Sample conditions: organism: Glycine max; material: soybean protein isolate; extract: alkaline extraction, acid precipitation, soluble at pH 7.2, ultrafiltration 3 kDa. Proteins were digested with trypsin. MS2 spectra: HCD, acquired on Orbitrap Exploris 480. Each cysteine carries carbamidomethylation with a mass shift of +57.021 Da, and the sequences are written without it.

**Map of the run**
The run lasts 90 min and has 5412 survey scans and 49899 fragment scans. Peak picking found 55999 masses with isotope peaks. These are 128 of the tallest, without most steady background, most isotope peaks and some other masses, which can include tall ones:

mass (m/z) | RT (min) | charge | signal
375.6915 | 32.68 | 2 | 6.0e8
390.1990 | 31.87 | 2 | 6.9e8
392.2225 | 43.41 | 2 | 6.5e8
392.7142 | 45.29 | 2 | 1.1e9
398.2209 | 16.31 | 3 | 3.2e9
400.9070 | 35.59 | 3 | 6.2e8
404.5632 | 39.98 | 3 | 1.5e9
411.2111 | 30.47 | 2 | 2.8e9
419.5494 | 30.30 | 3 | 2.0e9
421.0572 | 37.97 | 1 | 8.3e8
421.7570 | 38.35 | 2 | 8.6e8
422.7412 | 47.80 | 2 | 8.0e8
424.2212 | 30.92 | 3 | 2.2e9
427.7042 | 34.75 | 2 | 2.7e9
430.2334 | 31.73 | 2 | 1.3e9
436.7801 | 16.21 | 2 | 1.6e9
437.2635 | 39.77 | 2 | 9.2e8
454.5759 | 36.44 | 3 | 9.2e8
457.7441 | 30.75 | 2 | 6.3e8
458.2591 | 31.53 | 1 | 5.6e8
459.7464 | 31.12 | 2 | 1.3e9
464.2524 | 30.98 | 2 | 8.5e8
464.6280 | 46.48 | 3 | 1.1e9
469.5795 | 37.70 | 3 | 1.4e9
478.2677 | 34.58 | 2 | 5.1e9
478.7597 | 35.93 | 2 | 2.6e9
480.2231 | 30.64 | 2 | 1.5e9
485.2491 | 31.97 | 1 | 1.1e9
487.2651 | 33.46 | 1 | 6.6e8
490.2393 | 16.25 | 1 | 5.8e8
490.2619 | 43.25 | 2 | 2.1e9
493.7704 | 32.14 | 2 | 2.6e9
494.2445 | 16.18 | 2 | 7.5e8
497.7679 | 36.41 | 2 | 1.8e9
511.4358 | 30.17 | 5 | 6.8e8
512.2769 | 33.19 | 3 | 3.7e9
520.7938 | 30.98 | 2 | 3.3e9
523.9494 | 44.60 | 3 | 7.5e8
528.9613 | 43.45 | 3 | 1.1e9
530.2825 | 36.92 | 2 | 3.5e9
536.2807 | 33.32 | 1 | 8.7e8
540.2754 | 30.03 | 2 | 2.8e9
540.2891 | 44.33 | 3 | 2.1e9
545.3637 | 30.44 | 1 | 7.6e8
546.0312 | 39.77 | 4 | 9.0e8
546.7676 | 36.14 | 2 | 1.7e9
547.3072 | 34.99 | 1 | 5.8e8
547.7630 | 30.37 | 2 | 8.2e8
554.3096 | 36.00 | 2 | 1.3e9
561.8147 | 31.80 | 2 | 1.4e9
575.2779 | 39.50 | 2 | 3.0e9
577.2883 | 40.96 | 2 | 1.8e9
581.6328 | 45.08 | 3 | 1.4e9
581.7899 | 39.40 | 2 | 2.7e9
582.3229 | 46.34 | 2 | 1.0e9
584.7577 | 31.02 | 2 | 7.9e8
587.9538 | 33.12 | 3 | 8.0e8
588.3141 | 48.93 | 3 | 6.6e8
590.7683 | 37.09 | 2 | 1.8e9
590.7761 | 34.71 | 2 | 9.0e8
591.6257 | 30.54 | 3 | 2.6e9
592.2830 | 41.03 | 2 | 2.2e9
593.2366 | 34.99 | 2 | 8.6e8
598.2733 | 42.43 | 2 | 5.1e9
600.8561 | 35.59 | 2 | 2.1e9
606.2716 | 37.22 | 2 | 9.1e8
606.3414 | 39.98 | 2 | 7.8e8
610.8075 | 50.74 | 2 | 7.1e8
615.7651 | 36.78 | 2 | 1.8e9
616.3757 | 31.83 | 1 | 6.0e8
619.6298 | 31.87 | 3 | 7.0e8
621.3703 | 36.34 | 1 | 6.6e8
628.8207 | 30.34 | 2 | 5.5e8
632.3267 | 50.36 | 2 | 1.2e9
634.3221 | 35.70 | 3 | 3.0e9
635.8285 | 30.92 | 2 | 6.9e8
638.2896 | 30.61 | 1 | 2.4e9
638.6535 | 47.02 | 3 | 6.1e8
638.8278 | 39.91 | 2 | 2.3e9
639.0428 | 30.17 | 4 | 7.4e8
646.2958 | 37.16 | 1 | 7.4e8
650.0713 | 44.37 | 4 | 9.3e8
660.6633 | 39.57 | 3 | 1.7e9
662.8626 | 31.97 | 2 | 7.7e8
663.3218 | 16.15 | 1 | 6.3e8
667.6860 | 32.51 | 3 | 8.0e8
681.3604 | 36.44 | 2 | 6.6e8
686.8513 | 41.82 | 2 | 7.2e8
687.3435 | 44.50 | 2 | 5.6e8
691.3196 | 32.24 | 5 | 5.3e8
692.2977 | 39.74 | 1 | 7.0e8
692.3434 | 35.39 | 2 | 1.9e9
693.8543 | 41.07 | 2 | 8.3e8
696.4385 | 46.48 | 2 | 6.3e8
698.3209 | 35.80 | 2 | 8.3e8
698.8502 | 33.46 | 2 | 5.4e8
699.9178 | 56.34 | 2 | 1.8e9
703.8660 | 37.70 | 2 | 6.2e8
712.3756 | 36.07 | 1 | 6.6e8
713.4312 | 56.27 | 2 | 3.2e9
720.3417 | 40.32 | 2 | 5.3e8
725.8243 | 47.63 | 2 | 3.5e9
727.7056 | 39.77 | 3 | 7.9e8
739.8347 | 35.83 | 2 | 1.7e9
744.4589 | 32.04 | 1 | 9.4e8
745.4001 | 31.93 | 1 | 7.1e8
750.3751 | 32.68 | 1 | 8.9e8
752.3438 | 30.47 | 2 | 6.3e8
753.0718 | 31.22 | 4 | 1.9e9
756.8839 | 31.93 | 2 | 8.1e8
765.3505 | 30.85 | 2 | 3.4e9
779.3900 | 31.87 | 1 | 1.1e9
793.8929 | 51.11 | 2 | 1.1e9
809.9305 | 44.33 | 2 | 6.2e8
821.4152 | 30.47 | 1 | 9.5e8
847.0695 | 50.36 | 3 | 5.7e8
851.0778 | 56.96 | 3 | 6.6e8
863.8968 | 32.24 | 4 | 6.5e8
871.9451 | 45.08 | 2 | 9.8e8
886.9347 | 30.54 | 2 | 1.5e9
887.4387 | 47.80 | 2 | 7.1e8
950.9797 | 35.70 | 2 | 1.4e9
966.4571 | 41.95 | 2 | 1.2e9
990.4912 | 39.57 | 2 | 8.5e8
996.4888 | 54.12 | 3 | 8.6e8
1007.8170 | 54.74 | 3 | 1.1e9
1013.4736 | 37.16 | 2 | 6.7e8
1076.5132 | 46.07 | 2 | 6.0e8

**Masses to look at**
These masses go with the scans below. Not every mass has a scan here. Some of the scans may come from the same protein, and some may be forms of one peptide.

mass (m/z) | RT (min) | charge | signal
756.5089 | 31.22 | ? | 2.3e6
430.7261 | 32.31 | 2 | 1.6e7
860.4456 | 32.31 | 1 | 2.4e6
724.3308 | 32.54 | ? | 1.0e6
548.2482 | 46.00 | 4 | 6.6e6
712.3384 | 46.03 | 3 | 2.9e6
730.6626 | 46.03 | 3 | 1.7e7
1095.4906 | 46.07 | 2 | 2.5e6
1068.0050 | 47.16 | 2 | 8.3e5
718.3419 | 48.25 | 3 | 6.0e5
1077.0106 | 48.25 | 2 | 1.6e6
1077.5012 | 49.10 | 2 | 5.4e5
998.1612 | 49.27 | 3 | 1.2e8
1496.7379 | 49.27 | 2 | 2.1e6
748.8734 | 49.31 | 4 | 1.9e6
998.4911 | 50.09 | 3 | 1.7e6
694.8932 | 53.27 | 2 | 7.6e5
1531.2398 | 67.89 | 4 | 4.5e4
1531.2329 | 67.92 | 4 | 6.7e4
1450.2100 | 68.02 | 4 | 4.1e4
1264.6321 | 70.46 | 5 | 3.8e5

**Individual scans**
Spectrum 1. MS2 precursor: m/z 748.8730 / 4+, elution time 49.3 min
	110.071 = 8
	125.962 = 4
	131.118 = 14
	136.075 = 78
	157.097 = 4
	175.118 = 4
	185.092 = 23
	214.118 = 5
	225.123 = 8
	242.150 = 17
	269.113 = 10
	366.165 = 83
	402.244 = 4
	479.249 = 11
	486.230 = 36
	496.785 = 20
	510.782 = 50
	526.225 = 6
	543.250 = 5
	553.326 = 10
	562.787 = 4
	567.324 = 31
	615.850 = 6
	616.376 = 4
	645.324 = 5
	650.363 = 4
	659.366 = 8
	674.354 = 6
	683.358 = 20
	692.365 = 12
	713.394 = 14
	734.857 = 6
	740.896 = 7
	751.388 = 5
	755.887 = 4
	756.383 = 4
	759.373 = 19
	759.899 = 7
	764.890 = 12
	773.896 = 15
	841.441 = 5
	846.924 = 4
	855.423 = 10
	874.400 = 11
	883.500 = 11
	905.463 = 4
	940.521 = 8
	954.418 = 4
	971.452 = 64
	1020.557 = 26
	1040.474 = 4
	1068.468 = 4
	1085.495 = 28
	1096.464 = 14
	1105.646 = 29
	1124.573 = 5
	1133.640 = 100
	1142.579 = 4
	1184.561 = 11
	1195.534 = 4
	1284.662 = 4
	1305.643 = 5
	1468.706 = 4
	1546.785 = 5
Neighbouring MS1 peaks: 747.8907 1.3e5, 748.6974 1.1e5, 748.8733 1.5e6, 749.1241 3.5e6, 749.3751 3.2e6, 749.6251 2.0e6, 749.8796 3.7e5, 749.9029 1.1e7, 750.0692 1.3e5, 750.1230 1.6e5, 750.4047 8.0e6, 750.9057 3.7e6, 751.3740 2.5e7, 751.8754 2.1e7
Fragment annotation: [(175.118, "y1 +R"), (402.244, "y3 +NL"), (645.324, "y5 +NE"), (759.373, "y6 +N"), (874.400, "y7 +D"), (971.452, "y8 +P"), (486.230, "y8^2"), (1085.495, "y9 +N"), (543.250, "y9^2"), (1184.561, "y10 +V"), (242.150, "b2 +LQ"), (940.521, "b9"), (692.365, "b14^2"), (1546.785, "b15 +Y"), (773.896, "b15^2"), (855.423, "b16^2 +Y"), (954.418, "y8-NH3"), (1068.468, "y9-NH3"), (225.123, "b2-NH3"), (510.782, "b10-NH3^2"), (683.358, "b14-H2O^2"), (764.890, "b15-H2O^2"), (157.097, "internal PS-CO"), (185.092, "internal PS"), (214.118, "internal VN"), (366.165, "internal TTY"), (136.075, "imm. Y")]
Suggested sequence: LQSGDALRVPSGTTYYVVNPDNNENLR
How sure: 0.99
Next best: -

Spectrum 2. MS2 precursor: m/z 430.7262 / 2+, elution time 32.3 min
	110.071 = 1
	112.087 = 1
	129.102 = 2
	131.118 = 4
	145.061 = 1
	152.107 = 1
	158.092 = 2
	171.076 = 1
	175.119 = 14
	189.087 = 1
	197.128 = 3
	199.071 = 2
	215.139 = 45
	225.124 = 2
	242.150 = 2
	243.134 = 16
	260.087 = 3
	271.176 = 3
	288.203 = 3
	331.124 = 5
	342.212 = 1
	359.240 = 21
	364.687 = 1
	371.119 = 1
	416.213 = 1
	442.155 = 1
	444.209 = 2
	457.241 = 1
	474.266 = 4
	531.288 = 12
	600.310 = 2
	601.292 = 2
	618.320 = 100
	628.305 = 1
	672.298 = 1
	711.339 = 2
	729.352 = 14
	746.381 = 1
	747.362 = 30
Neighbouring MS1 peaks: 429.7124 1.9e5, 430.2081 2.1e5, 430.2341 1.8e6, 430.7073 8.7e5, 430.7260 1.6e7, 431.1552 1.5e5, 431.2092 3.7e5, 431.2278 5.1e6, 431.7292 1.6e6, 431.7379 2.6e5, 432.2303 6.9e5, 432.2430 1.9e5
Fragment annotation: [(175.119, "y1 +R"), (288.203, "y2 +L"), (359.240, "y3 +A"), (474.266, "y4 +D"), (531.288, "y5 +G"), (618.320, "y6 +S"), (747.362, "y7 +Q(deam)"), (243.134, "b2 +LQ(deam)"), (158.092, "y1-NH3"), (271.176, "y2-NH3"), (342.212, "y3-NH3"), (457.241, "y4-NH3"), (600.310, "y6-H2O"), (601.292, "y6-NH3"), (729.352, "y7-H2O"), (225.124, "b2-H2O"), (215.139, "a2"), (145.061, "internal SG"), (260.087, "internal SGD"), (331.124, "internal SGDA"), (112.087, "imm. R-NH3")]
Suggested sequence: LQ(deam)SGDALR
How sure: 0.98
Next best: -

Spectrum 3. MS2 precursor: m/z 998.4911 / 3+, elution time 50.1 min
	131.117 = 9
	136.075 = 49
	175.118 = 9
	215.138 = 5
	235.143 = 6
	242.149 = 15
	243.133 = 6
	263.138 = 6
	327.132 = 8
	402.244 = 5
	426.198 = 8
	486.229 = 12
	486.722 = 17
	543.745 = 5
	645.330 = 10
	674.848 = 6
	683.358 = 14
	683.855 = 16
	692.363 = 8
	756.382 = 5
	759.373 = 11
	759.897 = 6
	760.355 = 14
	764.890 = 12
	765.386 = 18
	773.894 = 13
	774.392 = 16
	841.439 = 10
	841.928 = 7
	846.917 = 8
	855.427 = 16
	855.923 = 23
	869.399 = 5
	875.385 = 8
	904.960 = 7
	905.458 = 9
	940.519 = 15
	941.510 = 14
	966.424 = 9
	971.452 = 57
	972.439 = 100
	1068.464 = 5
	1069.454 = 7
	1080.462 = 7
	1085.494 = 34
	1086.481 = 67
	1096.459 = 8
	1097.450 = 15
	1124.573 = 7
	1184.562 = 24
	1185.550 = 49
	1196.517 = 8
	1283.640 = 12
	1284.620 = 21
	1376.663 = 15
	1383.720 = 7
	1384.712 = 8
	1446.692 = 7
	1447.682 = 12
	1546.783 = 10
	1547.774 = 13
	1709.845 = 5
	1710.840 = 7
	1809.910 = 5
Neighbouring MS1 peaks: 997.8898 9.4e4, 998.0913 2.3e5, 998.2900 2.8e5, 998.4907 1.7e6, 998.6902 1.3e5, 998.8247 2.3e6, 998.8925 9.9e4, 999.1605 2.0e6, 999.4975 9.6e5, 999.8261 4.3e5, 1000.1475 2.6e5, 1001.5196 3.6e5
Relative to scan 1, the neutral mass is about 0.99 Da heavier. The peaks in common include that scan's b9, b14^2, b15, b15^2, b16^2, y1, y3 and y5. Moved by the same mass, divided by the ion's charge: that scan's y6 to 760.355, y7 to 875.385, y8 to 972.439, y8^2 to 486.722, y9 to 1086.481.
Fragment annotation: [(175.118, "y1 +R"), (402.244, "y3 +NL"), (645.330, "y5 +NE"), (760.355, "y6 +N(deam)"), (875.385, "y7 +D"), (972.439, "y8 +P"), (486.722, "y8^2"), (1086.481, "y9 +N"), (543.745, "y9^2"), (1185.550, "y10 +V"), (1284.620, "y11 +V"), (1447.682, "y12 +Y"), (1376.663, "y25^2"), (242.149, "b2 +LQ"), (940.519, "b9"), (1383.720, "b14"), (692.363, "b14^2"), (1546.783, "b15 +Y"), (773.894, "b15^2"), (1709.845, "b16 +Y"), (855.427, "b16^2"), (904.960, "b17^2 +V"), (1068.464, "y9-H2O"), (1069.454, "y9-NH3"), (683.358, "b14-H2O^2"), (683.855, "b14-NH3^2"), (764.890, "b15-H2O^2"), (765.386, "b15-NH3^2"), (846.917, "b16-NH3^2"), (235.143, "internal YV-CO"), (263.138, "internal YV"), (327.132, "internal YY"), (426.198, "internal YYV"), (136.075, "imm. Y"), (774.392, "b15^2 iso1"), (855.923, "b16^2 iso1"), (905.458, "b17^2 iso1"), (1384.712, "b14 iso1"), (1547.774, "b15 iso1"), (1710.840, "b16 iso1")]
Suggested sequence: LQSGDALRVPSGTTYYVVNPDN(deam)NENLR
How sure: 0.80
Next best: -

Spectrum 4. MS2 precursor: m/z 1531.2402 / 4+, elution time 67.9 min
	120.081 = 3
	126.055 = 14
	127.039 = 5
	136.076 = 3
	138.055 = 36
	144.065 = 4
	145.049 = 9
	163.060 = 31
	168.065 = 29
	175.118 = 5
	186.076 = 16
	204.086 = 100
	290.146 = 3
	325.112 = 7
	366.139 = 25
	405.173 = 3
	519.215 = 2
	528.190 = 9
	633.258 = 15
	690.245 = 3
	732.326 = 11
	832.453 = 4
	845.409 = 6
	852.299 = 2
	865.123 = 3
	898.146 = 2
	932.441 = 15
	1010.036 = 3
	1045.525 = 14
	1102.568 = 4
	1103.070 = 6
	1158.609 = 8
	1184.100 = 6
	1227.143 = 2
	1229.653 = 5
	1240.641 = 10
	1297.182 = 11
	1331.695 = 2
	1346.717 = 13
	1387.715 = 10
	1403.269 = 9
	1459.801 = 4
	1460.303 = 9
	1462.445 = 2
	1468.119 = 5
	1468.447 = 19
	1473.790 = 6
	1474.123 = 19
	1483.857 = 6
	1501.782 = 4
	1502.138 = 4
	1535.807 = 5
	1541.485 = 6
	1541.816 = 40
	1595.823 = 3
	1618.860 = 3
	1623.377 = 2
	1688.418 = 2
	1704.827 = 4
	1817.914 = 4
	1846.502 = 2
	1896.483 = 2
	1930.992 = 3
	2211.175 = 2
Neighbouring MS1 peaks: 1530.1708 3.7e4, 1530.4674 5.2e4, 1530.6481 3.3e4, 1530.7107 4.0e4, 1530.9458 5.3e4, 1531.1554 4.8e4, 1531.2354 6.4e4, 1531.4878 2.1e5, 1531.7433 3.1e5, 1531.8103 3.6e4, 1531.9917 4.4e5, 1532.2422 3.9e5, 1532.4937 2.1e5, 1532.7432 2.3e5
Fragment annotation: [(175.118, "y1 +R"), (290.146, "y2 +D"), (405.173, "y3 +D"), (519.215, "y4 +N"), (633.258, "y5 +N"), (732.326, "y6 +V"), (845.409, "y7 +L"), (932.441, "y8 +S"), (1045.525, "y9 +L"), (1158.609, "y10 +I"), (1229.653, "y11 +A"), (1387.715, "y13 +GT"), (832.453, "b7"), (1483.857, "b13"), (1102.568, "b20^2"), (1184.100, "b21^2 +Y"), (1240.641, "b22^2 +L"), (1297.182, "b23^2 +I"), (865.123, "b23^3"), (1346.717, "b24^2 +V"), (898.146, "b24^3"), (1403.269, "b25^2 +I"), (1459.801, "b26^2 +L"), (138.055, "ox HexNAc fragment"), (144.065, "ox HexNAc fragment"), (168.065, "ox HexNAc-2H2O"), (186.076, "ox HexNAc-H2O"), (204.086, "ox HexNAc"), (366.139, "ox HexHexNAc"), (528.190, "ox Hex2HexNAc"), (1473.790, "Y0^3"), (1541.485, "Y1^3"), (120.081, "imm. F"), (136.076, "imm. Y"), (1103.070, "b20^2 iso1"), (1460.303, "b26^2 iso1"), (1474.123, "Y0^3 iso1")]
Suggested sequence: ILEFNSKPNTLLLPNHADADYLIVILN(HexNAc2Hex8)GTAILSLVNNDDR
How sure: 0.90
Next best: -

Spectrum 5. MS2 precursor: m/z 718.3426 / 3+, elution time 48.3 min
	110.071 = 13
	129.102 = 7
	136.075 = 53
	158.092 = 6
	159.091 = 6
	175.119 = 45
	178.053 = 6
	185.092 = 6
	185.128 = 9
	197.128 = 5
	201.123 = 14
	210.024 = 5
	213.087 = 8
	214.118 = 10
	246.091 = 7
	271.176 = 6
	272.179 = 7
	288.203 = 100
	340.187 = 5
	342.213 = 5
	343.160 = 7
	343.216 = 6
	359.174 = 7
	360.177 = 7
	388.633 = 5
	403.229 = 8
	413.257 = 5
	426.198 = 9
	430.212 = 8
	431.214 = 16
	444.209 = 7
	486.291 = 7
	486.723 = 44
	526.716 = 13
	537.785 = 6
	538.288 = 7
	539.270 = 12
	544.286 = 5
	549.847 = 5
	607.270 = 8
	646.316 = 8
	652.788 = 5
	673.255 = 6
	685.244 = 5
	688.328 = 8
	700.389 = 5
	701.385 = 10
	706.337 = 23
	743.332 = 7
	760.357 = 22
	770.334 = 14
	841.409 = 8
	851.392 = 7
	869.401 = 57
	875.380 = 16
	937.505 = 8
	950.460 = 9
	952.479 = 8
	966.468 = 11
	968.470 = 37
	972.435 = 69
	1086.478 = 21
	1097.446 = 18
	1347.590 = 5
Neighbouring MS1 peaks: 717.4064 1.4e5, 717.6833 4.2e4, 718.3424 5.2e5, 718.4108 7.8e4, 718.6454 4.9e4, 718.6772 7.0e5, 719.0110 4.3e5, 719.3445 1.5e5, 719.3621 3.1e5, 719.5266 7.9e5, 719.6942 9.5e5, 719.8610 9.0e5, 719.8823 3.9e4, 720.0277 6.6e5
Fragment annotation: [(175.119, "y1 +R"), (288.203, "y2 +L"), (403.229, "y3 +N(deam)"), (646.316, "y5 +NE"), (760.357, "y6 +N"), (875.380, "y7 +D"), (972.435, "y8 +P"), (486.723, "y8^2"), (1086.478, "y9 +N"), (197.128, "b2 +VP"), (706.337, "b7"), (869.401, "b8 +Y"), (968.470, "b9 +V"), (158.092, "y1-NH3"), (271.176, "y2-NH3"), (743.332, "y6-NH3"), (688.328, "b7-H2O"), (851.392, "b8-H2O"), (950.460, "b9-H2O"), (841.409, "a8"), (185.092, "internal PS"), (213.087, "internal PD"), (214.118, "internal VN"), (343.160, "internal PSGT"), (426.198, "internal YYV"), (444.209, "internal PSGTT"), (607.270, "internal PSGTTY"), (685.244, "internal PDNNEN(deam)"), (136.075, "imm. Y")]
Suggested sequence: VPSGTTYYVVNPDNNEN(deam)LR
How sure: 0.98
Next best: -

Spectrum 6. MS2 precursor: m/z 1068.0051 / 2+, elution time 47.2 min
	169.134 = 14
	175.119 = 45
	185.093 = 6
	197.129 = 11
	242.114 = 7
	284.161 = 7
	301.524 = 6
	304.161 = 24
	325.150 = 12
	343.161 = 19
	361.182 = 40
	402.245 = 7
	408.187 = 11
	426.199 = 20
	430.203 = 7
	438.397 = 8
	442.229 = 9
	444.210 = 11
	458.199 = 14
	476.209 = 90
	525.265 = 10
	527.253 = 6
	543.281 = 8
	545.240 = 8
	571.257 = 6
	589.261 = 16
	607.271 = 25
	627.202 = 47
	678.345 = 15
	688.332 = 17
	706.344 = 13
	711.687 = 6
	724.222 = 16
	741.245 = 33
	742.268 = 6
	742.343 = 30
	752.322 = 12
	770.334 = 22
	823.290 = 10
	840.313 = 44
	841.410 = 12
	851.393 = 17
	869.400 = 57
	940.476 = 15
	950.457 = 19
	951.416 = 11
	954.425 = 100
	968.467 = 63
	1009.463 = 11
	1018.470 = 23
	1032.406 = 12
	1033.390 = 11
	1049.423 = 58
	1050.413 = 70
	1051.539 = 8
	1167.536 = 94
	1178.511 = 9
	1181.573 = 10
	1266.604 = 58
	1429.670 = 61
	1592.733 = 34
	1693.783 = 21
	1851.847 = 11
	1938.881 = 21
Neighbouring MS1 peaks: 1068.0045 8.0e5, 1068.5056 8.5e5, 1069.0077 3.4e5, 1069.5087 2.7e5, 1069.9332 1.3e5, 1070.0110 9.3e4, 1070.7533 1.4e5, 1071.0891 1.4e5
Fragment annotation: [(175.119, "y1 +R"), (402.245, "y3 +NL"), (742.343, "y6 +N(-nh3)NE"), (954.425, "y8 +PD"), (1167.536, "y10 +VN"), (1266.604, "y11 +V"), (1429.670, "y12 +Y"), (1592.733, "y13 +Y"), (1693.783, "y14 +T"), (1851.847, "y16 +GT"), (1938.881, "y17 +S"), (1018.470, "y18^2 +P"), (197.129, "b2 +VP"), (284.161, "b3 +S"), (442.229, "b5 +GT"), (543.281, "b6 +T"), (706.344, "b7 +Y"), (869.400, "b8 +Y"), (968.467, "b9 +V"), (1181.573, "b11 +VN"), (1009.463, "y18-H2O^2"), (525.265, "b6-H2O"), (688.332, "b7-H2O"), (851.393, "b8-H2O"), (950.457, "b9-H2O"), (169.134, "a2"), (678.345, "a7"), (841.410, "a8"), (940.476, "a9"), (185.093, "internal PS"), (242.114, "internal PSG"), (343.161, "internal PSGT"), (426.199, "internal YYV"), (444.210, "internal PSGTT"), (607.271, "internal PSGTTY")]
Suggested sequence: VPSGTTYYVVNPDN(-nh3)NENLR
How sure: 0.35
Next best: VPSGTTYYVVNPDNN(-nh3)ENLR [0.35]
The peaks do not settle the modification site.

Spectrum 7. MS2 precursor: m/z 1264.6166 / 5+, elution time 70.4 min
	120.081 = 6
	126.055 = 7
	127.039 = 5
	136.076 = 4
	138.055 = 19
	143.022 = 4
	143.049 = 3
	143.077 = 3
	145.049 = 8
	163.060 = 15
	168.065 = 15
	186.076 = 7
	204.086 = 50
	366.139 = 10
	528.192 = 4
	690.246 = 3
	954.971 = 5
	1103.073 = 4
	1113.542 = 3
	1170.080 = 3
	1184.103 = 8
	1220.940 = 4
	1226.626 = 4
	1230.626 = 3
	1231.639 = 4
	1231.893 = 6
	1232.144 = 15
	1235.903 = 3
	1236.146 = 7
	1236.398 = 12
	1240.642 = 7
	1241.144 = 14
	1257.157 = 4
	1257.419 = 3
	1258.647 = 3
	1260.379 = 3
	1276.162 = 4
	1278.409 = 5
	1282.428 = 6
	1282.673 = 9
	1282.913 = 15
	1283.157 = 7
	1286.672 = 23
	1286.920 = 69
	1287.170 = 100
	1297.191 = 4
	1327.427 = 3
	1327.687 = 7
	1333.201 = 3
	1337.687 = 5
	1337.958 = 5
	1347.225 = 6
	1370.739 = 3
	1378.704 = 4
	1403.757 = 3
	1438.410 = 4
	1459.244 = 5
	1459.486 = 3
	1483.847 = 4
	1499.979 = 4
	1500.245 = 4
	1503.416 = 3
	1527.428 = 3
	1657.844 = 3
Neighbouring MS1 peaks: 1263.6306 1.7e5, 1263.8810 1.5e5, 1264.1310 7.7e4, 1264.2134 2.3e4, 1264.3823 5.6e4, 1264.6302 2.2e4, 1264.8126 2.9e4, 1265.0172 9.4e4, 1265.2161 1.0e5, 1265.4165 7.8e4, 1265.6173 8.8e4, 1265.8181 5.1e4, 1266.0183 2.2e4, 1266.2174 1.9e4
Fragment annotation: none
Suggested sequence: unassigned

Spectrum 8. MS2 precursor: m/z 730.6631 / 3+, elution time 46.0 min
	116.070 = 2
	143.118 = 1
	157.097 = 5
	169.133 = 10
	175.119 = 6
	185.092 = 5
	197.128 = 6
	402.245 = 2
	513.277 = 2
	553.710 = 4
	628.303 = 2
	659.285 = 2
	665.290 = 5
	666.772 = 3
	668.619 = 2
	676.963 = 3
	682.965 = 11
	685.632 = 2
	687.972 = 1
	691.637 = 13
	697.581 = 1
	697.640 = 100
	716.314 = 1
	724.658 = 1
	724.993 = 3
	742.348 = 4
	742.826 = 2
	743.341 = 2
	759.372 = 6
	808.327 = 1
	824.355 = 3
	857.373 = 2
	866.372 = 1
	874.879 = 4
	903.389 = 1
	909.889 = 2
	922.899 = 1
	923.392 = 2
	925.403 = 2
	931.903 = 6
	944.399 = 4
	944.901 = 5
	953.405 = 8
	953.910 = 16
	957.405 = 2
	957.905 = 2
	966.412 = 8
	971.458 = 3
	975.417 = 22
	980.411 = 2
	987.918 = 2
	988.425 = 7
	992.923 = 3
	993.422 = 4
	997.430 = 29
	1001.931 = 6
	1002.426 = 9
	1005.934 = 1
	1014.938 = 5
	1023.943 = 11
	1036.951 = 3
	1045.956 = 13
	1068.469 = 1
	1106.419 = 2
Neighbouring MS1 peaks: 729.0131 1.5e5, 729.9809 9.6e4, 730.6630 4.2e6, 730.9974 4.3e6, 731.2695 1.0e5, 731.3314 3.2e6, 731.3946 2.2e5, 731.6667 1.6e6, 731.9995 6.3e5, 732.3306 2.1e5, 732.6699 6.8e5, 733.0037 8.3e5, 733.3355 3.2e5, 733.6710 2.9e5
Compared with scan 1, the neutral mass is about 802.50 Da lighter. Shared peaks include scan 1's y1, y3 and y6.
Fragment annotation: [(175.119, "y1 +R"), (402.245, "y3 +NL"), (759.372, "y6 +NNE"), (742.826, "y12^2"), (824.355, "y13^2 +Y"), (874.879, "y14^2 +T"), (925.403, "y15^2 +T"), (953.910, "y16^2 +G"), (997.430, "y17^2 +S"), (665.290, "y17^3"), (1045.956, "y18^2 +P"), (697.640, "y18^3"), (197.128, "b2 +VP"), (513.277, "y4-H2O"), (628.303, "y5-NH3"), (742.348, "y6-NH3"), (1106.419, "y9-NH3"), (553.710, "y9-NH3^2"), (866.372, "y14-NH3^2"), (944.901, "y16-H2O^2"), (988.425, "y17-H2O^2"), (1036.951, "y18-H2O^2"), (169.133, "a2"), (724.658, "parent-H2O^3"), (724.993, "parent-NH3^3")]
Suggested sequence: VPSGTTYYVVNPDNNENLR with a calcium ion in place of two protons (+37.947 Da) (unlocalised)
How sure: 0.90
Next best: -

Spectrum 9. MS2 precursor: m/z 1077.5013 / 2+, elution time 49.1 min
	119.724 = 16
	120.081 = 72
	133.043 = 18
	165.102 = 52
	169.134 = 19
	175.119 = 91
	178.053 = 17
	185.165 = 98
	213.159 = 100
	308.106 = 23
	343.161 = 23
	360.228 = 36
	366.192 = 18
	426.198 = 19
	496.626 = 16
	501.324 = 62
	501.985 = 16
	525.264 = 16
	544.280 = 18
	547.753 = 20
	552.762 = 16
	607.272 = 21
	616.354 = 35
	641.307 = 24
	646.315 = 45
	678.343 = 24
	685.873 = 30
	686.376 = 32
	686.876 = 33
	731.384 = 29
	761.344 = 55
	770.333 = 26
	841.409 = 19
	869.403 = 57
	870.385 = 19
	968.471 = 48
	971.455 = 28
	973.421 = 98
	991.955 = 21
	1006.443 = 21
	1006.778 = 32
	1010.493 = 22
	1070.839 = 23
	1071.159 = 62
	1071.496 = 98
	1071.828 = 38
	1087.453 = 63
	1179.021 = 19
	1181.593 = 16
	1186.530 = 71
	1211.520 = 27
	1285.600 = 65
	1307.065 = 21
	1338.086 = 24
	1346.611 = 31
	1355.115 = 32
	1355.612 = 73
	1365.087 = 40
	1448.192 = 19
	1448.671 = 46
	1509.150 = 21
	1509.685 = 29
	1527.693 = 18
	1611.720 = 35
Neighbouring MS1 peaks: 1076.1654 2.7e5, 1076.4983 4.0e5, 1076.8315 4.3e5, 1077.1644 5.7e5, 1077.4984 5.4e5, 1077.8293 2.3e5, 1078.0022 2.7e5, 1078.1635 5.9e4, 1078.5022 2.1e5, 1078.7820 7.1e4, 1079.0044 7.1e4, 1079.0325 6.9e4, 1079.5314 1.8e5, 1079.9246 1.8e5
Compared with scan 5, this peptide measures about 0.98 Da heavier. The peaks in common include scan 5's b8, b9, y1 and y5. Shifted by that mass: that scan's y6 to 761.344, y8 to 973.421, y9 to 1087.453.
Fragment annotation: [(175.119, "y1 +R"), (646.315, "y5"), (761.344, "y6 +N(deam)"), (973.421, "y8 +PD"), (1087.453, "y9 +N"), (1186.530, "y10 +V"), (1285.600, "y11 +V"), (1448.671, "y12 +Y"), (1611.720, "y13 +Y"), (869.403, "b8"), (968.471, "b9 +V"), (1181.593, "b11 +VN"), (525.264, "b6-H2O"), (169.134, "a2"), (841.409, "a8"), (343.161, "internal PSGT"), (426.198, "internal VNPD"), (607.272, "internal PSGTTY")]
Suggested sequence: VPSGTTYYVVNPDN(deam)N(deam)ENLR
How sure: 0.75
Next best: VPSGTTYYVVNPDN(deam)NEN(deam)LR [0.20]
The peaks do not settle the modification site.

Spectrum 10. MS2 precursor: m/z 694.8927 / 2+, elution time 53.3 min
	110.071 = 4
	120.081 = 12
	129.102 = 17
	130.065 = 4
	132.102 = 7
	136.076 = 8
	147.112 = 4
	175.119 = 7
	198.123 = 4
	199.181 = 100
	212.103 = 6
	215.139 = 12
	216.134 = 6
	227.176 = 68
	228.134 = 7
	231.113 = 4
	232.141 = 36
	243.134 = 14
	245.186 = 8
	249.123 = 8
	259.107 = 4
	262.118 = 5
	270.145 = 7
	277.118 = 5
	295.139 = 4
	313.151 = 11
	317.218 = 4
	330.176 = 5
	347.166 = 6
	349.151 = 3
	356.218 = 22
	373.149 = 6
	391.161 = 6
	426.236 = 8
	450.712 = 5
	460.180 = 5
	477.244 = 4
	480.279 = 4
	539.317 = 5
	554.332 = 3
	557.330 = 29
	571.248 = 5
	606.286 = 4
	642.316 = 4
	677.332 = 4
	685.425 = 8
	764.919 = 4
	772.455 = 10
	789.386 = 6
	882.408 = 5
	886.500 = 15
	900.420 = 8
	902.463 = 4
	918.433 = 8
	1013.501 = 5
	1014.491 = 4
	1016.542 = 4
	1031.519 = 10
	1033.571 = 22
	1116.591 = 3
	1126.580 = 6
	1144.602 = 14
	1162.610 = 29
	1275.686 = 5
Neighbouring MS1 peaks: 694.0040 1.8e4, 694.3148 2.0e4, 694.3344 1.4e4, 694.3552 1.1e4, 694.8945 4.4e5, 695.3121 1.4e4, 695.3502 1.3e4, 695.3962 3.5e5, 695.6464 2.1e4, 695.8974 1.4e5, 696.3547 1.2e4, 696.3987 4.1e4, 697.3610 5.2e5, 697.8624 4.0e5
Fragment annotation: [(132.102, "y1 +L"), (245.186, "y2 +L"), (557.330, "y5 +PNT"), (685.425, "y6 +K"), (772.455, "y7 +S"), (886.500, "y8 +N"), (1033.571, "y9 +F"), (1162.610, "y10 +E"), (1275.686, "y11 +L"), (227.176, "b2 +IL"), (356.218, "b3 +E"), (1144.602, "b10"), (539.317, "y5-H2O"), (1016.542, "y9-NH3"), (199.181, "a2"), (198.123, "internal SK-H2O"), (212.103, "internal PN"), (215.139, "internal TL"), (216.134, "internal SK"), (243.134, "internal LE"), (249.123, "internal EF-CO"), (259.107, "internal EF-H2O"), (262.118, "internal FN"), (277.118, "internal EF"), (295.139, "internal PNT-H2O"), (313.151, "internal PNT"), (330.176, "internal NSK"), (349.151, "internal FNS"), (373.149, "internal EFN-H2O"), (391.161, "internal EFN"), (426.236, "internal PNTL"), (477.244, "internal FNSK"), (120.081, "imm. F")]
Suggested sequence: ILEFNSKPNTLL
How sure: 0.99
Next best: -

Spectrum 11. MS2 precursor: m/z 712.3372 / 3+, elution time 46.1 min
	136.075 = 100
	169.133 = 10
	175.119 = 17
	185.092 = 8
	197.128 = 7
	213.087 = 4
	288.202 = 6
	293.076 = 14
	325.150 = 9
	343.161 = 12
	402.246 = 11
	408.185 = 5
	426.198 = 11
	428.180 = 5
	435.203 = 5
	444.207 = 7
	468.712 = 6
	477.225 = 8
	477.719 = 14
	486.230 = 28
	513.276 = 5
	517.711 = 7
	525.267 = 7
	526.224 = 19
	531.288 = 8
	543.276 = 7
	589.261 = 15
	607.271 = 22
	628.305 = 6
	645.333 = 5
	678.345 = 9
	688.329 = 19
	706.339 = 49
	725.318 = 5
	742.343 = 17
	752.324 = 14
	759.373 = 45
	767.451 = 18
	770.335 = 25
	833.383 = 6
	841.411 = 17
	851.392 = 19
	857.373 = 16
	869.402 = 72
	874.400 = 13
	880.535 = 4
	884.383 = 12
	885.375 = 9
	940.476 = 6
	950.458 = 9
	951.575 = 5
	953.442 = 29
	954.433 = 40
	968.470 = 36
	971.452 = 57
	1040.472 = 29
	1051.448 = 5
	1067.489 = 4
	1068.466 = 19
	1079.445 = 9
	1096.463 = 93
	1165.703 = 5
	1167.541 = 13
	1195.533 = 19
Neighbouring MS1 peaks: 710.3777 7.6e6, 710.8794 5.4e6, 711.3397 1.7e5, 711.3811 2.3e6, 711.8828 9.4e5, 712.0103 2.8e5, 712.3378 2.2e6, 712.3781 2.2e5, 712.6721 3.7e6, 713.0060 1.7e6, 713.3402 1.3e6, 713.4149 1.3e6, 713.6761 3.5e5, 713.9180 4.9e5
Compared with scan 5, this peptide measures about 18.02 Da lighter. Recurring here: scan 5's b2, b7, b8, b9, y1 and y2. Moved by the same mass: scan 5's y9 to 1068.466.
Fragment annotation: [(175.119, "y1 +R"), (288.202, "y2 +L"), (402.246, "y3 +N"), (531.288, "y4 +E"), (645.333, "y5 +N"), (759.373, "y6 +N"), (874.400, "y7 +D"), (971.452, "y8 +P"), (486.230, "y8^2"), (1068.466, "y9 +N(-nh3)"), (1167.541, "y10 +V"), (197.128, "b2 +VP"), (543.276, "b6"), (706.339, "b7 +Y"), (869.402, "b8 +Y"), (968.470, "b9 +V"), (513.276, "y4-H2O"), (628.305, "y5-NH3"), (742.343, "y6-NH3"), (857.373, "y7-NH3"), (953.442, "y8-H2O"), (954.433, "y8-NH3"), (477.225, "y8-H2O^2"), (477.719, "y8-NH3^2"), (1051.448, "y9-NH3"), (526.224, "y9-NH3^2"), (525.267, "b6-H2O"), (688.329, "b7-H2O"), (851.392, "b8-H2O"), (950.458, "b9-H2O"), (169.133, "a2"), (678.345, "a7"), (841.411, "a8"), (940.476, "a9"), (185.092, "internal PS"), (213.087, "internal PD"), (343.161, "internal PSGT"), (426.198, "internal YYV"), (428.180, "internal TYY"), (444.207, "internal PSGTT"), (607.271, "internal PSGTTY"), (136.075, "imm. Y")]
Suggested sequence: VPSGTTYYVVN(-nh3)PDNNENLR
How sure: 0.70
Next best: -

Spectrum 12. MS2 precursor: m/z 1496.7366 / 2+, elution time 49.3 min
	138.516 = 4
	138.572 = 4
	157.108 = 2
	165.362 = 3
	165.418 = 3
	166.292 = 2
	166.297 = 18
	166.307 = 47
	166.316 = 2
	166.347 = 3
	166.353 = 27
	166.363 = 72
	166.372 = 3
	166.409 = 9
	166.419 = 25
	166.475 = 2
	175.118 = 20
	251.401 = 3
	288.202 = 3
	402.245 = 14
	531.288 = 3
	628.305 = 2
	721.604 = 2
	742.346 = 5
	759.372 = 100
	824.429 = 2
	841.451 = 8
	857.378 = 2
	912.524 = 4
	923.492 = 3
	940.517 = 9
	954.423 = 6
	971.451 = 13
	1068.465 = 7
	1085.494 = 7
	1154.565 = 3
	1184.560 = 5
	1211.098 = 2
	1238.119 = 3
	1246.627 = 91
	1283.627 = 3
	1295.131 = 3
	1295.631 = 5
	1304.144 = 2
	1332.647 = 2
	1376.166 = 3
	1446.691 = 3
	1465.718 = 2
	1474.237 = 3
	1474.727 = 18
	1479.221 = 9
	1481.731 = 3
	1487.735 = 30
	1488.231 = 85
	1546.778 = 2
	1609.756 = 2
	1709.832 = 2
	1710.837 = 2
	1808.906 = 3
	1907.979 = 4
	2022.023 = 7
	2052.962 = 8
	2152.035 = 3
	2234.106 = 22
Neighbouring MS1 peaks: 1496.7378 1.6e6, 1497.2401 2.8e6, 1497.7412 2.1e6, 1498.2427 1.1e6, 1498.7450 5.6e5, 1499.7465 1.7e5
The same neutral mass as scan 1, in a different charge state and at about the same time. The peaks in common include that scan's b9, b15, y1, y3, y6, y8, y9 and y10.
Fragment annotation: [(175.118, "y1 +R"), (288.202, "y2 +L"), (402.245, "y3 +N"), (531.288, "y4 +E"), (759.372, "y6 +NN"), (971.451, "y8 +PD"), (1085.494, "y9 +N"), (1184.560, "y10 +V"), (1283.627, "y11 +V"), (1446.691, "y12 +Y"), (1609.756, "y13 +Y"), (2052.962, "y18"), (2152.035, "y19 +V"), (1154.565, "y20^2 +R"), (1211.098, "y21^2 +L"), (1246.627, "y22^2 +A"), (1304.144, "y23^2 +D"), (1332.647, "y24^2 +G"), (1376.166, "y25^2 +S"), (841.451, "b8"), (940.517, "b9 +V"), (1546.778, "b15"), (1709.832, "b16 +Y"), (1808.906, "b17 +V"), (1907.979, "b18 +V"), (2022.023, "b19 +N"), (2234.106, "b21 +PD"), (157.108, "y1-H2O"), (628.305, "y5-NH3"), (742.346, "y6-NH3"), (857.378, "y7-NH3"), (954.423, "y8-NH3"), (1068.465, "y9-NH3"), (1238.119, "y22-NH3^2"), (1295.131, "y23-H2O^2"), (1295.631, "y23-NH3^2"), (824.429, "b8-NH3"), (923.492, "b9-NH3"), (912.524, "a9"), (1487.735, "parent-H2O^2"), (1488.231, "parent-NH3^2"), (1710.837, "b16 iso1")]
Suggested sequence: LQSGDALRVPSGTTYYVVNPDNNENLR
How sure: 0.99
Next best: -

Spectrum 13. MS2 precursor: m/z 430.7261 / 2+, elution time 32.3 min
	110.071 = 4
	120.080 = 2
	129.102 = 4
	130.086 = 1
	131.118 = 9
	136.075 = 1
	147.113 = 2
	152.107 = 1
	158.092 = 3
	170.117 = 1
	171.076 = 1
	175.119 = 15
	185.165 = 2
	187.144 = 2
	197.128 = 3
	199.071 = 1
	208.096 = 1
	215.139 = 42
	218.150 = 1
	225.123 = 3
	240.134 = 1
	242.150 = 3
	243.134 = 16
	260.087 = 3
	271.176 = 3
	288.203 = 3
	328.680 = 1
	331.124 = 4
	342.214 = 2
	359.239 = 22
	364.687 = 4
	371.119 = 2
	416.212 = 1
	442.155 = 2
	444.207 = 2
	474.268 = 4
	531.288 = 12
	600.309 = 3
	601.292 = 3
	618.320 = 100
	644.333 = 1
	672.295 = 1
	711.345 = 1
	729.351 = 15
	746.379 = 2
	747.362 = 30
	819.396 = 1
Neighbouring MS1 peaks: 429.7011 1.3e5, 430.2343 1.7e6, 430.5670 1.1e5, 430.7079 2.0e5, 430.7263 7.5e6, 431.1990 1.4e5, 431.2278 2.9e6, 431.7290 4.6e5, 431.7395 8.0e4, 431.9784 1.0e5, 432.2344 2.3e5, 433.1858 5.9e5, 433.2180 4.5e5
Same precursor as scan 2 and at about the same time. The peaks in common include that scan's b2, y1, y2, y3, y4, y5, y6 and y7.
Fragment annotation: [(175.119, "y1 +R"), (288.203, "y2 +L"), (359.239, "y3 +A"), (474.268, "y4 +D"), (531.288, "y5 +G"), (618.320, "y6 +S"), (747.362, "y7 +Q(deam)"), (243.134, "b2 +LQ(deam)"), (158.092, "y1-NH3"), (271.176, "y2-NH3"), (342.214, "y3-NH3"), (600.309, "y6-H2O"), (601.292, "y6-NH3"), (729.351, "y7-H2O"), (225.123, "b2-H2O"), (215.139, "a2"), (260.087, "internal SGD"), (331.124, "internal SGDA")]
Suggested sequence: LQ(deam)SGDALR
How sure: 0.98
Next best: -

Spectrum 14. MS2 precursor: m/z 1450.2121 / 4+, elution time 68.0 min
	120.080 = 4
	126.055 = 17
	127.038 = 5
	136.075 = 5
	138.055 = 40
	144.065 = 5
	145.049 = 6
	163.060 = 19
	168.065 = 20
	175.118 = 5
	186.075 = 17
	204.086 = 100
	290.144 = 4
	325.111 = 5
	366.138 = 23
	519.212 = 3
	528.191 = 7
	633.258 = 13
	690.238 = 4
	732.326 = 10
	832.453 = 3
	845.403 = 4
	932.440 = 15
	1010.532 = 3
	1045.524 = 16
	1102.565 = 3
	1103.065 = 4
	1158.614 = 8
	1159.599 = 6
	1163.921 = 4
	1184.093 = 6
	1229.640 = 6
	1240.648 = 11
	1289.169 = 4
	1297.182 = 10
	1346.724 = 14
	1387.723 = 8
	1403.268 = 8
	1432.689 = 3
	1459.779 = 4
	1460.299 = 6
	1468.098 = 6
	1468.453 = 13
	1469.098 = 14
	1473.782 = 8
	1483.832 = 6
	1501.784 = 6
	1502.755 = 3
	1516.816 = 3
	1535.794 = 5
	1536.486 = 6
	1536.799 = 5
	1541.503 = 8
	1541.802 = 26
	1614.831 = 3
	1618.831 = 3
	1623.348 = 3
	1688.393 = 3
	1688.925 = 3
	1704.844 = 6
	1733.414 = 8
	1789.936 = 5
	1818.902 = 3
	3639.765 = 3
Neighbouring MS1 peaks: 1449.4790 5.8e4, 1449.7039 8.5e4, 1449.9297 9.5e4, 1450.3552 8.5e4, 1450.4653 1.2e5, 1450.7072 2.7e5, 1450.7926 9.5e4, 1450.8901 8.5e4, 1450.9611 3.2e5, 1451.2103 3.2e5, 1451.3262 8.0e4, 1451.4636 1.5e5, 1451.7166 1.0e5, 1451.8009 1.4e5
Fragment annotation: [(175.118, "y1 +R"), (290.144, "y2 +D"), (519.212, "y4 +ND"), (633.258, "y5 +N"), (732.326, "y6 +V"), (845.403, "y7 +L"), (932.440, "y8 +S"), (1045.524, "y9 +L"), (1158.614, "y10 +I"), (1229.640, "y11 +A"), (1387.723, "y13 +GT"), (1501.784, "y14 +N"), (1614.831, "y15 +L"), (1688.925, "y31^2"), (832.453, "b7"), (1483.832, "b13"), (1102.565, "b20^2"), (1184.093, "b21^2 +Y"), (1240.648, "b22^2 +L"), (1297.182, "b23^2 +I"), (1346.724, "b24^2 +V"), (1403.268, "b25^2 +I"), (1459.779, "b26^2 +L"), (1516.816, "b27^2 +N"), (1536.799, "b28-NH3^2"), (138.055, "ox HexNAc fragment"), (144.065, "ox HexNAc fragment"), (168.065, "ox HexNAc-2H2O"), (186.075, "ox HexNAc-H2O"), (204.086, "ox HexNAc"), (366.138, "ox HexHexNAc"), (528.191, "ox Hex2HexNAc"), (1473.782, "Y0^3"), (1541.503, "Y1^3"), (120.080, "imm. F"), (136.075, "imm. Y"), (1103.065, "b20^2 iso1")]
Suggested sequence: ILEFNSKPNTLLLPNHADADYLIVILN(HexNAc2Hex6)GTAILSLVNNDDR
How sure: 0.90
Next best: -

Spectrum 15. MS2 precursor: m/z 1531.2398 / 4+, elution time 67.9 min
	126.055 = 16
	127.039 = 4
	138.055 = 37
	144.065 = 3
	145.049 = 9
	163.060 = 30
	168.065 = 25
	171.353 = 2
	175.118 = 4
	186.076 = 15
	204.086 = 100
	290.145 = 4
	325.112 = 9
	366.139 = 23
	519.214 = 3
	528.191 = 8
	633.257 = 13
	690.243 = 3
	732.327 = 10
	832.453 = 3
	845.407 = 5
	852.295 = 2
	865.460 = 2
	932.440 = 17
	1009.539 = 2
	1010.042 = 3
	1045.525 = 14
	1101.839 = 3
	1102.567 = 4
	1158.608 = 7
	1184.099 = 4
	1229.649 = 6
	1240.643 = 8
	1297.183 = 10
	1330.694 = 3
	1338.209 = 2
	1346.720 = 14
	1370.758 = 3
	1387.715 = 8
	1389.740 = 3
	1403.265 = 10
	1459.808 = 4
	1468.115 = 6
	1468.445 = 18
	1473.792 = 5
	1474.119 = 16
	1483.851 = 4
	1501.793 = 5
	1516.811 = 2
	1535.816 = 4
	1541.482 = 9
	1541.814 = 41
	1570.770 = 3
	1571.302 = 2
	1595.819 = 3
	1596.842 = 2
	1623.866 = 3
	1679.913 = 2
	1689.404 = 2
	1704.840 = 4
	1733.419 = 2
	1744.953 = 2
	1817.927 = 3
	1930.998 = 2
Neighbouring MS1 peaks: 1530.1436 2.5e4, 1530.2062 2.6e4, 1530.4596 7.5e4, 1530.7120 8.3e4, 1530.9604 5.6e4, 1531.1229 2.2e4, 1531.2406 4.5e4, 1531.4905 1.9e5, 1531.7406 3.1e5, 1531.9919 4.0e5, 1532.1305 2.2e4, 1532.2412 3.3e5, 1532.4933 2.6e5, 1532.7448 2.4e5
Fragment annotation: [(175.118, "y1 +R"), (290.145, "y2 +D"), (519.214, "y4 +ND"), (633.257, "y5 +N"), (732.327, "y6 +V"), (845.407, "y7 +L"), (932.440, "y8 +S"), (1045.525, "y9 +L"), (1158.608, "y10 +I"), (1229.649, "y11 +A"), (1330.694, "y12 +T"), (1387.715, "y13 +G"), (832.453, "b7"), (1370.758, "b12"), (1483.851, "b13 +L"), (1009.539, "b18^2"), (1102.567, "b20^2 +AD"), (1184.099, "b21^2 +Y"), (1240.643, "b22^2 +L"), (1297.183, "b23^2 +I"), (1346.720, "b24^2 +V"), (1403.265, "b25^2 +I"), (1459.808, "b26^2 +L"), (1516.811, "b27^2 +N"), (1596.842, "y15-H2O"), (1679.913, "y31-H2O^2"), (1338.209, "b24-NH3^2"), (138.055, "ox HexNAc fragment"), (144.065, "ox HexNAc fragment"), (168.065, "ox HexNAc-2H2O"), (186.076, "ox HexNAc-H2O"), (204.086, "ox HexNAc"), (366.139, "ox HexHexNAc"), (528.191, "ox Hex2HexNAc"), (1473.792, "Y0^3"), (1541.482, "Y1^3"), (1010.042, "b18^2 iso1"), (1474.119, "Y0^3 iso1"), (1541.814, "Y1^3 iso1")]
Suggested sequence: ILEFNSKPNTLLLPNHADADYLIVILN(HexNAc2Hex8)GTAILSLVNNDDR
How sure: 0.90
Next best: -

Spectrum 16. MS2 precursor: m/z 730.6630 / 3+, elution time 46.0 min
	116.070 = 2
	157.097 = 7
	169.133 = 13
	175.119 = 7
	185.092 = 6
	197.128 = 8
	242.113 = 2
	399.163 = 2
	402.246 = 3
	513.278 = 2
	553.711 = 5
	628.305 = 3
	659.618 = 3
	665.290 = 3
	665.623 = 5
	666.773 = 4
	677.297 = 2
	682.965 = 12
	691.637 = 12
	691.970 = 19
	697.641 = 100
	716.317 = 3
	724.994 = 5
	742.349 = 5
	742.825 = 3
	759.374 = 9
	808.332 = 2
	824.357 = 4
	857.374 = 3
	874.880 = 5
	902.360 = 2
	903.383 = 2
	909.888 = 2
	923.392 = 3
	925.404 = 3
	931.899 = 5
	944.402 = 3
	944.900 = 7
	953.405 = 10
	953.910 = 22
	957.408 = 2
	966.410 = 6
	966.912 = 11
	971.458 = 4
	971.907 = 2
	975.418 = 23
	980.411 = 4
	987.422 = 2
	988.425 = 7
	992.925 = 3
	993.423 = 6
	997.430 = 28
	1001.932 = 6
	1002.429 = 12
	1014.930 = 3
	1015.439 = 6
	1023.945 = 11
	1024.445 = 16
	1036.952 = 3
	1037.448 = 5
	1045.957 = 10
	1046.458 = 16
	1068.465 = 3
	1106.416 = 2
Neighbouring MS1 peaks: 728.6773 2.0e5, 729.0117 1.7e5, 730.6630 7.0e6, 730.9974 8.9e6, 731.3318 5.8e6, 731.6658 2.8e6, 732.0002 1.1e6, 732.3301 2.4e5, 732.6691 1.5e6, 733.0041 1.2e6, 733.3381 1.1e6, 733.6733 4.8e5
Same precursor as scan 8 and at about the same time. Shared peaks include that scan's y13^2, y14^2, y15^2, y16^2, y17^2, y17^3, y18^2 and y18^3.
Fragment annotation: [(175.119, "y1 +R"), (402.246, "y3 +NL"), (759.374, "y6 +NNE"), (742.825, "y12^2"), (824.357, "y13^2 +Y"), (874.880, "y14^2 +T"), (925.404, "y15^2 +T"), (953.910, "y16^2 +G"), (997.430, "y17^2 +S"), (665.290, "y17^3"), (1045.957, "y18^2 +P"), (697.641, "y18^3"), (197.128, "b2 +VP"), (513.278, "y4-H2O"), (628.305, "y5-NH3"), (742.349, "y6-NH3"), (1106.416, "y9-NH3"), (553.711, "y9-NH3^2"), (988.425, "y17-H2O^2"), (1036.952, "y18-H2O^2"), (1037.448, "y18-NH3^2"), (169.133, "a2"), (724.994, "parent-NH3^3"), (242.113, "internal PSG"), (665.623, "y17^3 iso1"), (1046.458, "y18^2 iso1")]
Suggested sequence: VPSGTTYYVVNPDNNENLR + a calcium ion in place of two protons (+37.947 Da) (site open)
How sure: 0.90
Next best: -

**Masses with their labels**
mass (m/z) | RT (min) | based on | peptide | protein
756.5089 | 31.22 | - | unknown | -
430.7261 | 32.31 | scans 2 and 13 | LQ(deam)SGDALR | CG-3 (or a close relative)
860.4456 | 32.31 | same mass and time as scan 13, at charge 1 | LQ(deam)SGDALR | CG-3 (or a close relative)
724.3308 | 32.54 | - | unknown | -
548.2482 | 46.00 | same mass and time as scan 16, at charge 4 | VPSGTTYYVVNPDNNENLR, carrying a calcium ion in place of two protons (+37.947 Da) at an undetermined site | CG-3
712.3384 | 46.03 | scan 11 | VPSGTTYYVVN(-nh3)PDNNENLR (uncertain) | CG-3, if the peptide is right
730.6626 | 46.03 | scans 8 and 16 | VPSGTTYYVVNPDNNENLR, carrying a calcium ion in place of two protons (+37.947 Da) at an undetermined site | CG-3
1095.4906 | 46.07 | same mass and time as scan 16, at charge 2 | VPSGTTYYVVNPDNNENLR and a calcium ion in place of two protons (+37.947 Da), position not fixed by the fragments | CG-3
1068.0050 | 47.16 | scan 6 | VPSGTTYYVVNPDN(-nh3)NENLR (only a guess) | CG-3, if the peptide is right
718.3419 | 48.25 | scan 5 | VPSGTTYYVVNPDNNEN(deam)LR | CG-3
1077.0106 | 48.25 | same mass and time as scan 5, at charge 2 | VPSGTTYYVVNPDNNEN(deam)LR | CG-3
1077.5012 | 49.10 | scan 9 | VPSGTTYYVVNPDN(deam)N(deam)ENLR (site uncertain) | CG-3
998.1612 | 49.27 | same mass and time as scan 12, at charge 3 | LQSGDALRVPSGTTYYVVNPDNNENLR | CG-3
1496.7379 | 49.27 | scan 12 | LQSGDALRVPSGTTYYVVNPDNNENLR | CG-3
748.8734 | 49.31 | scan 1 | LQSGDALRVPSGTTYYVVNPDNNENLR | CG-3
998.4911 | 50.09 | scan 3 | LQSGDALRVPSGTTYYVVNPDN(deam)NENLR (uncertain) | CG-3, if the peptide is right
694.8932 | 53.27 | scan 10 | ILEFNSKPNTLL | CG-3 (or a close relative)
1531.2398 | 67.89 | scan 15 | ILEFNSKPNTLLLPNHADADYLIVILN(HexNAc2Hex8)GTAILSLVNNDDR | CG-3
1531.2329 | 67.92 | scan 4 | ILEFNSKPNTLLLPNHADADYLIVILN(HexNAc2Hex8)GTAILSLVNNDDR | CG-3
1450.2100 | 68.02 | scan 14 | ILEFNSKPNTLLLPNHADADYLIVILN(HexNAc2Hex6)GTAILSLVNNDDR | CG-3
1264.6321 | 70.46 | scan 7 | unknown | -

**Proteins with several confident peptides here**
- Scans 1, 2, 4, 5, 8, 9, 10, 12, 13, 14, 15 and 16: 5 peptides of Beta-conglycinin alpha subunit 1 (CG-3, P0DO16). These scans cover residues 235-274 and 279-305 of its 605 residues. 2 of the peptides could also come from a close relative. Scans 3, 6 and 11 may belong here too.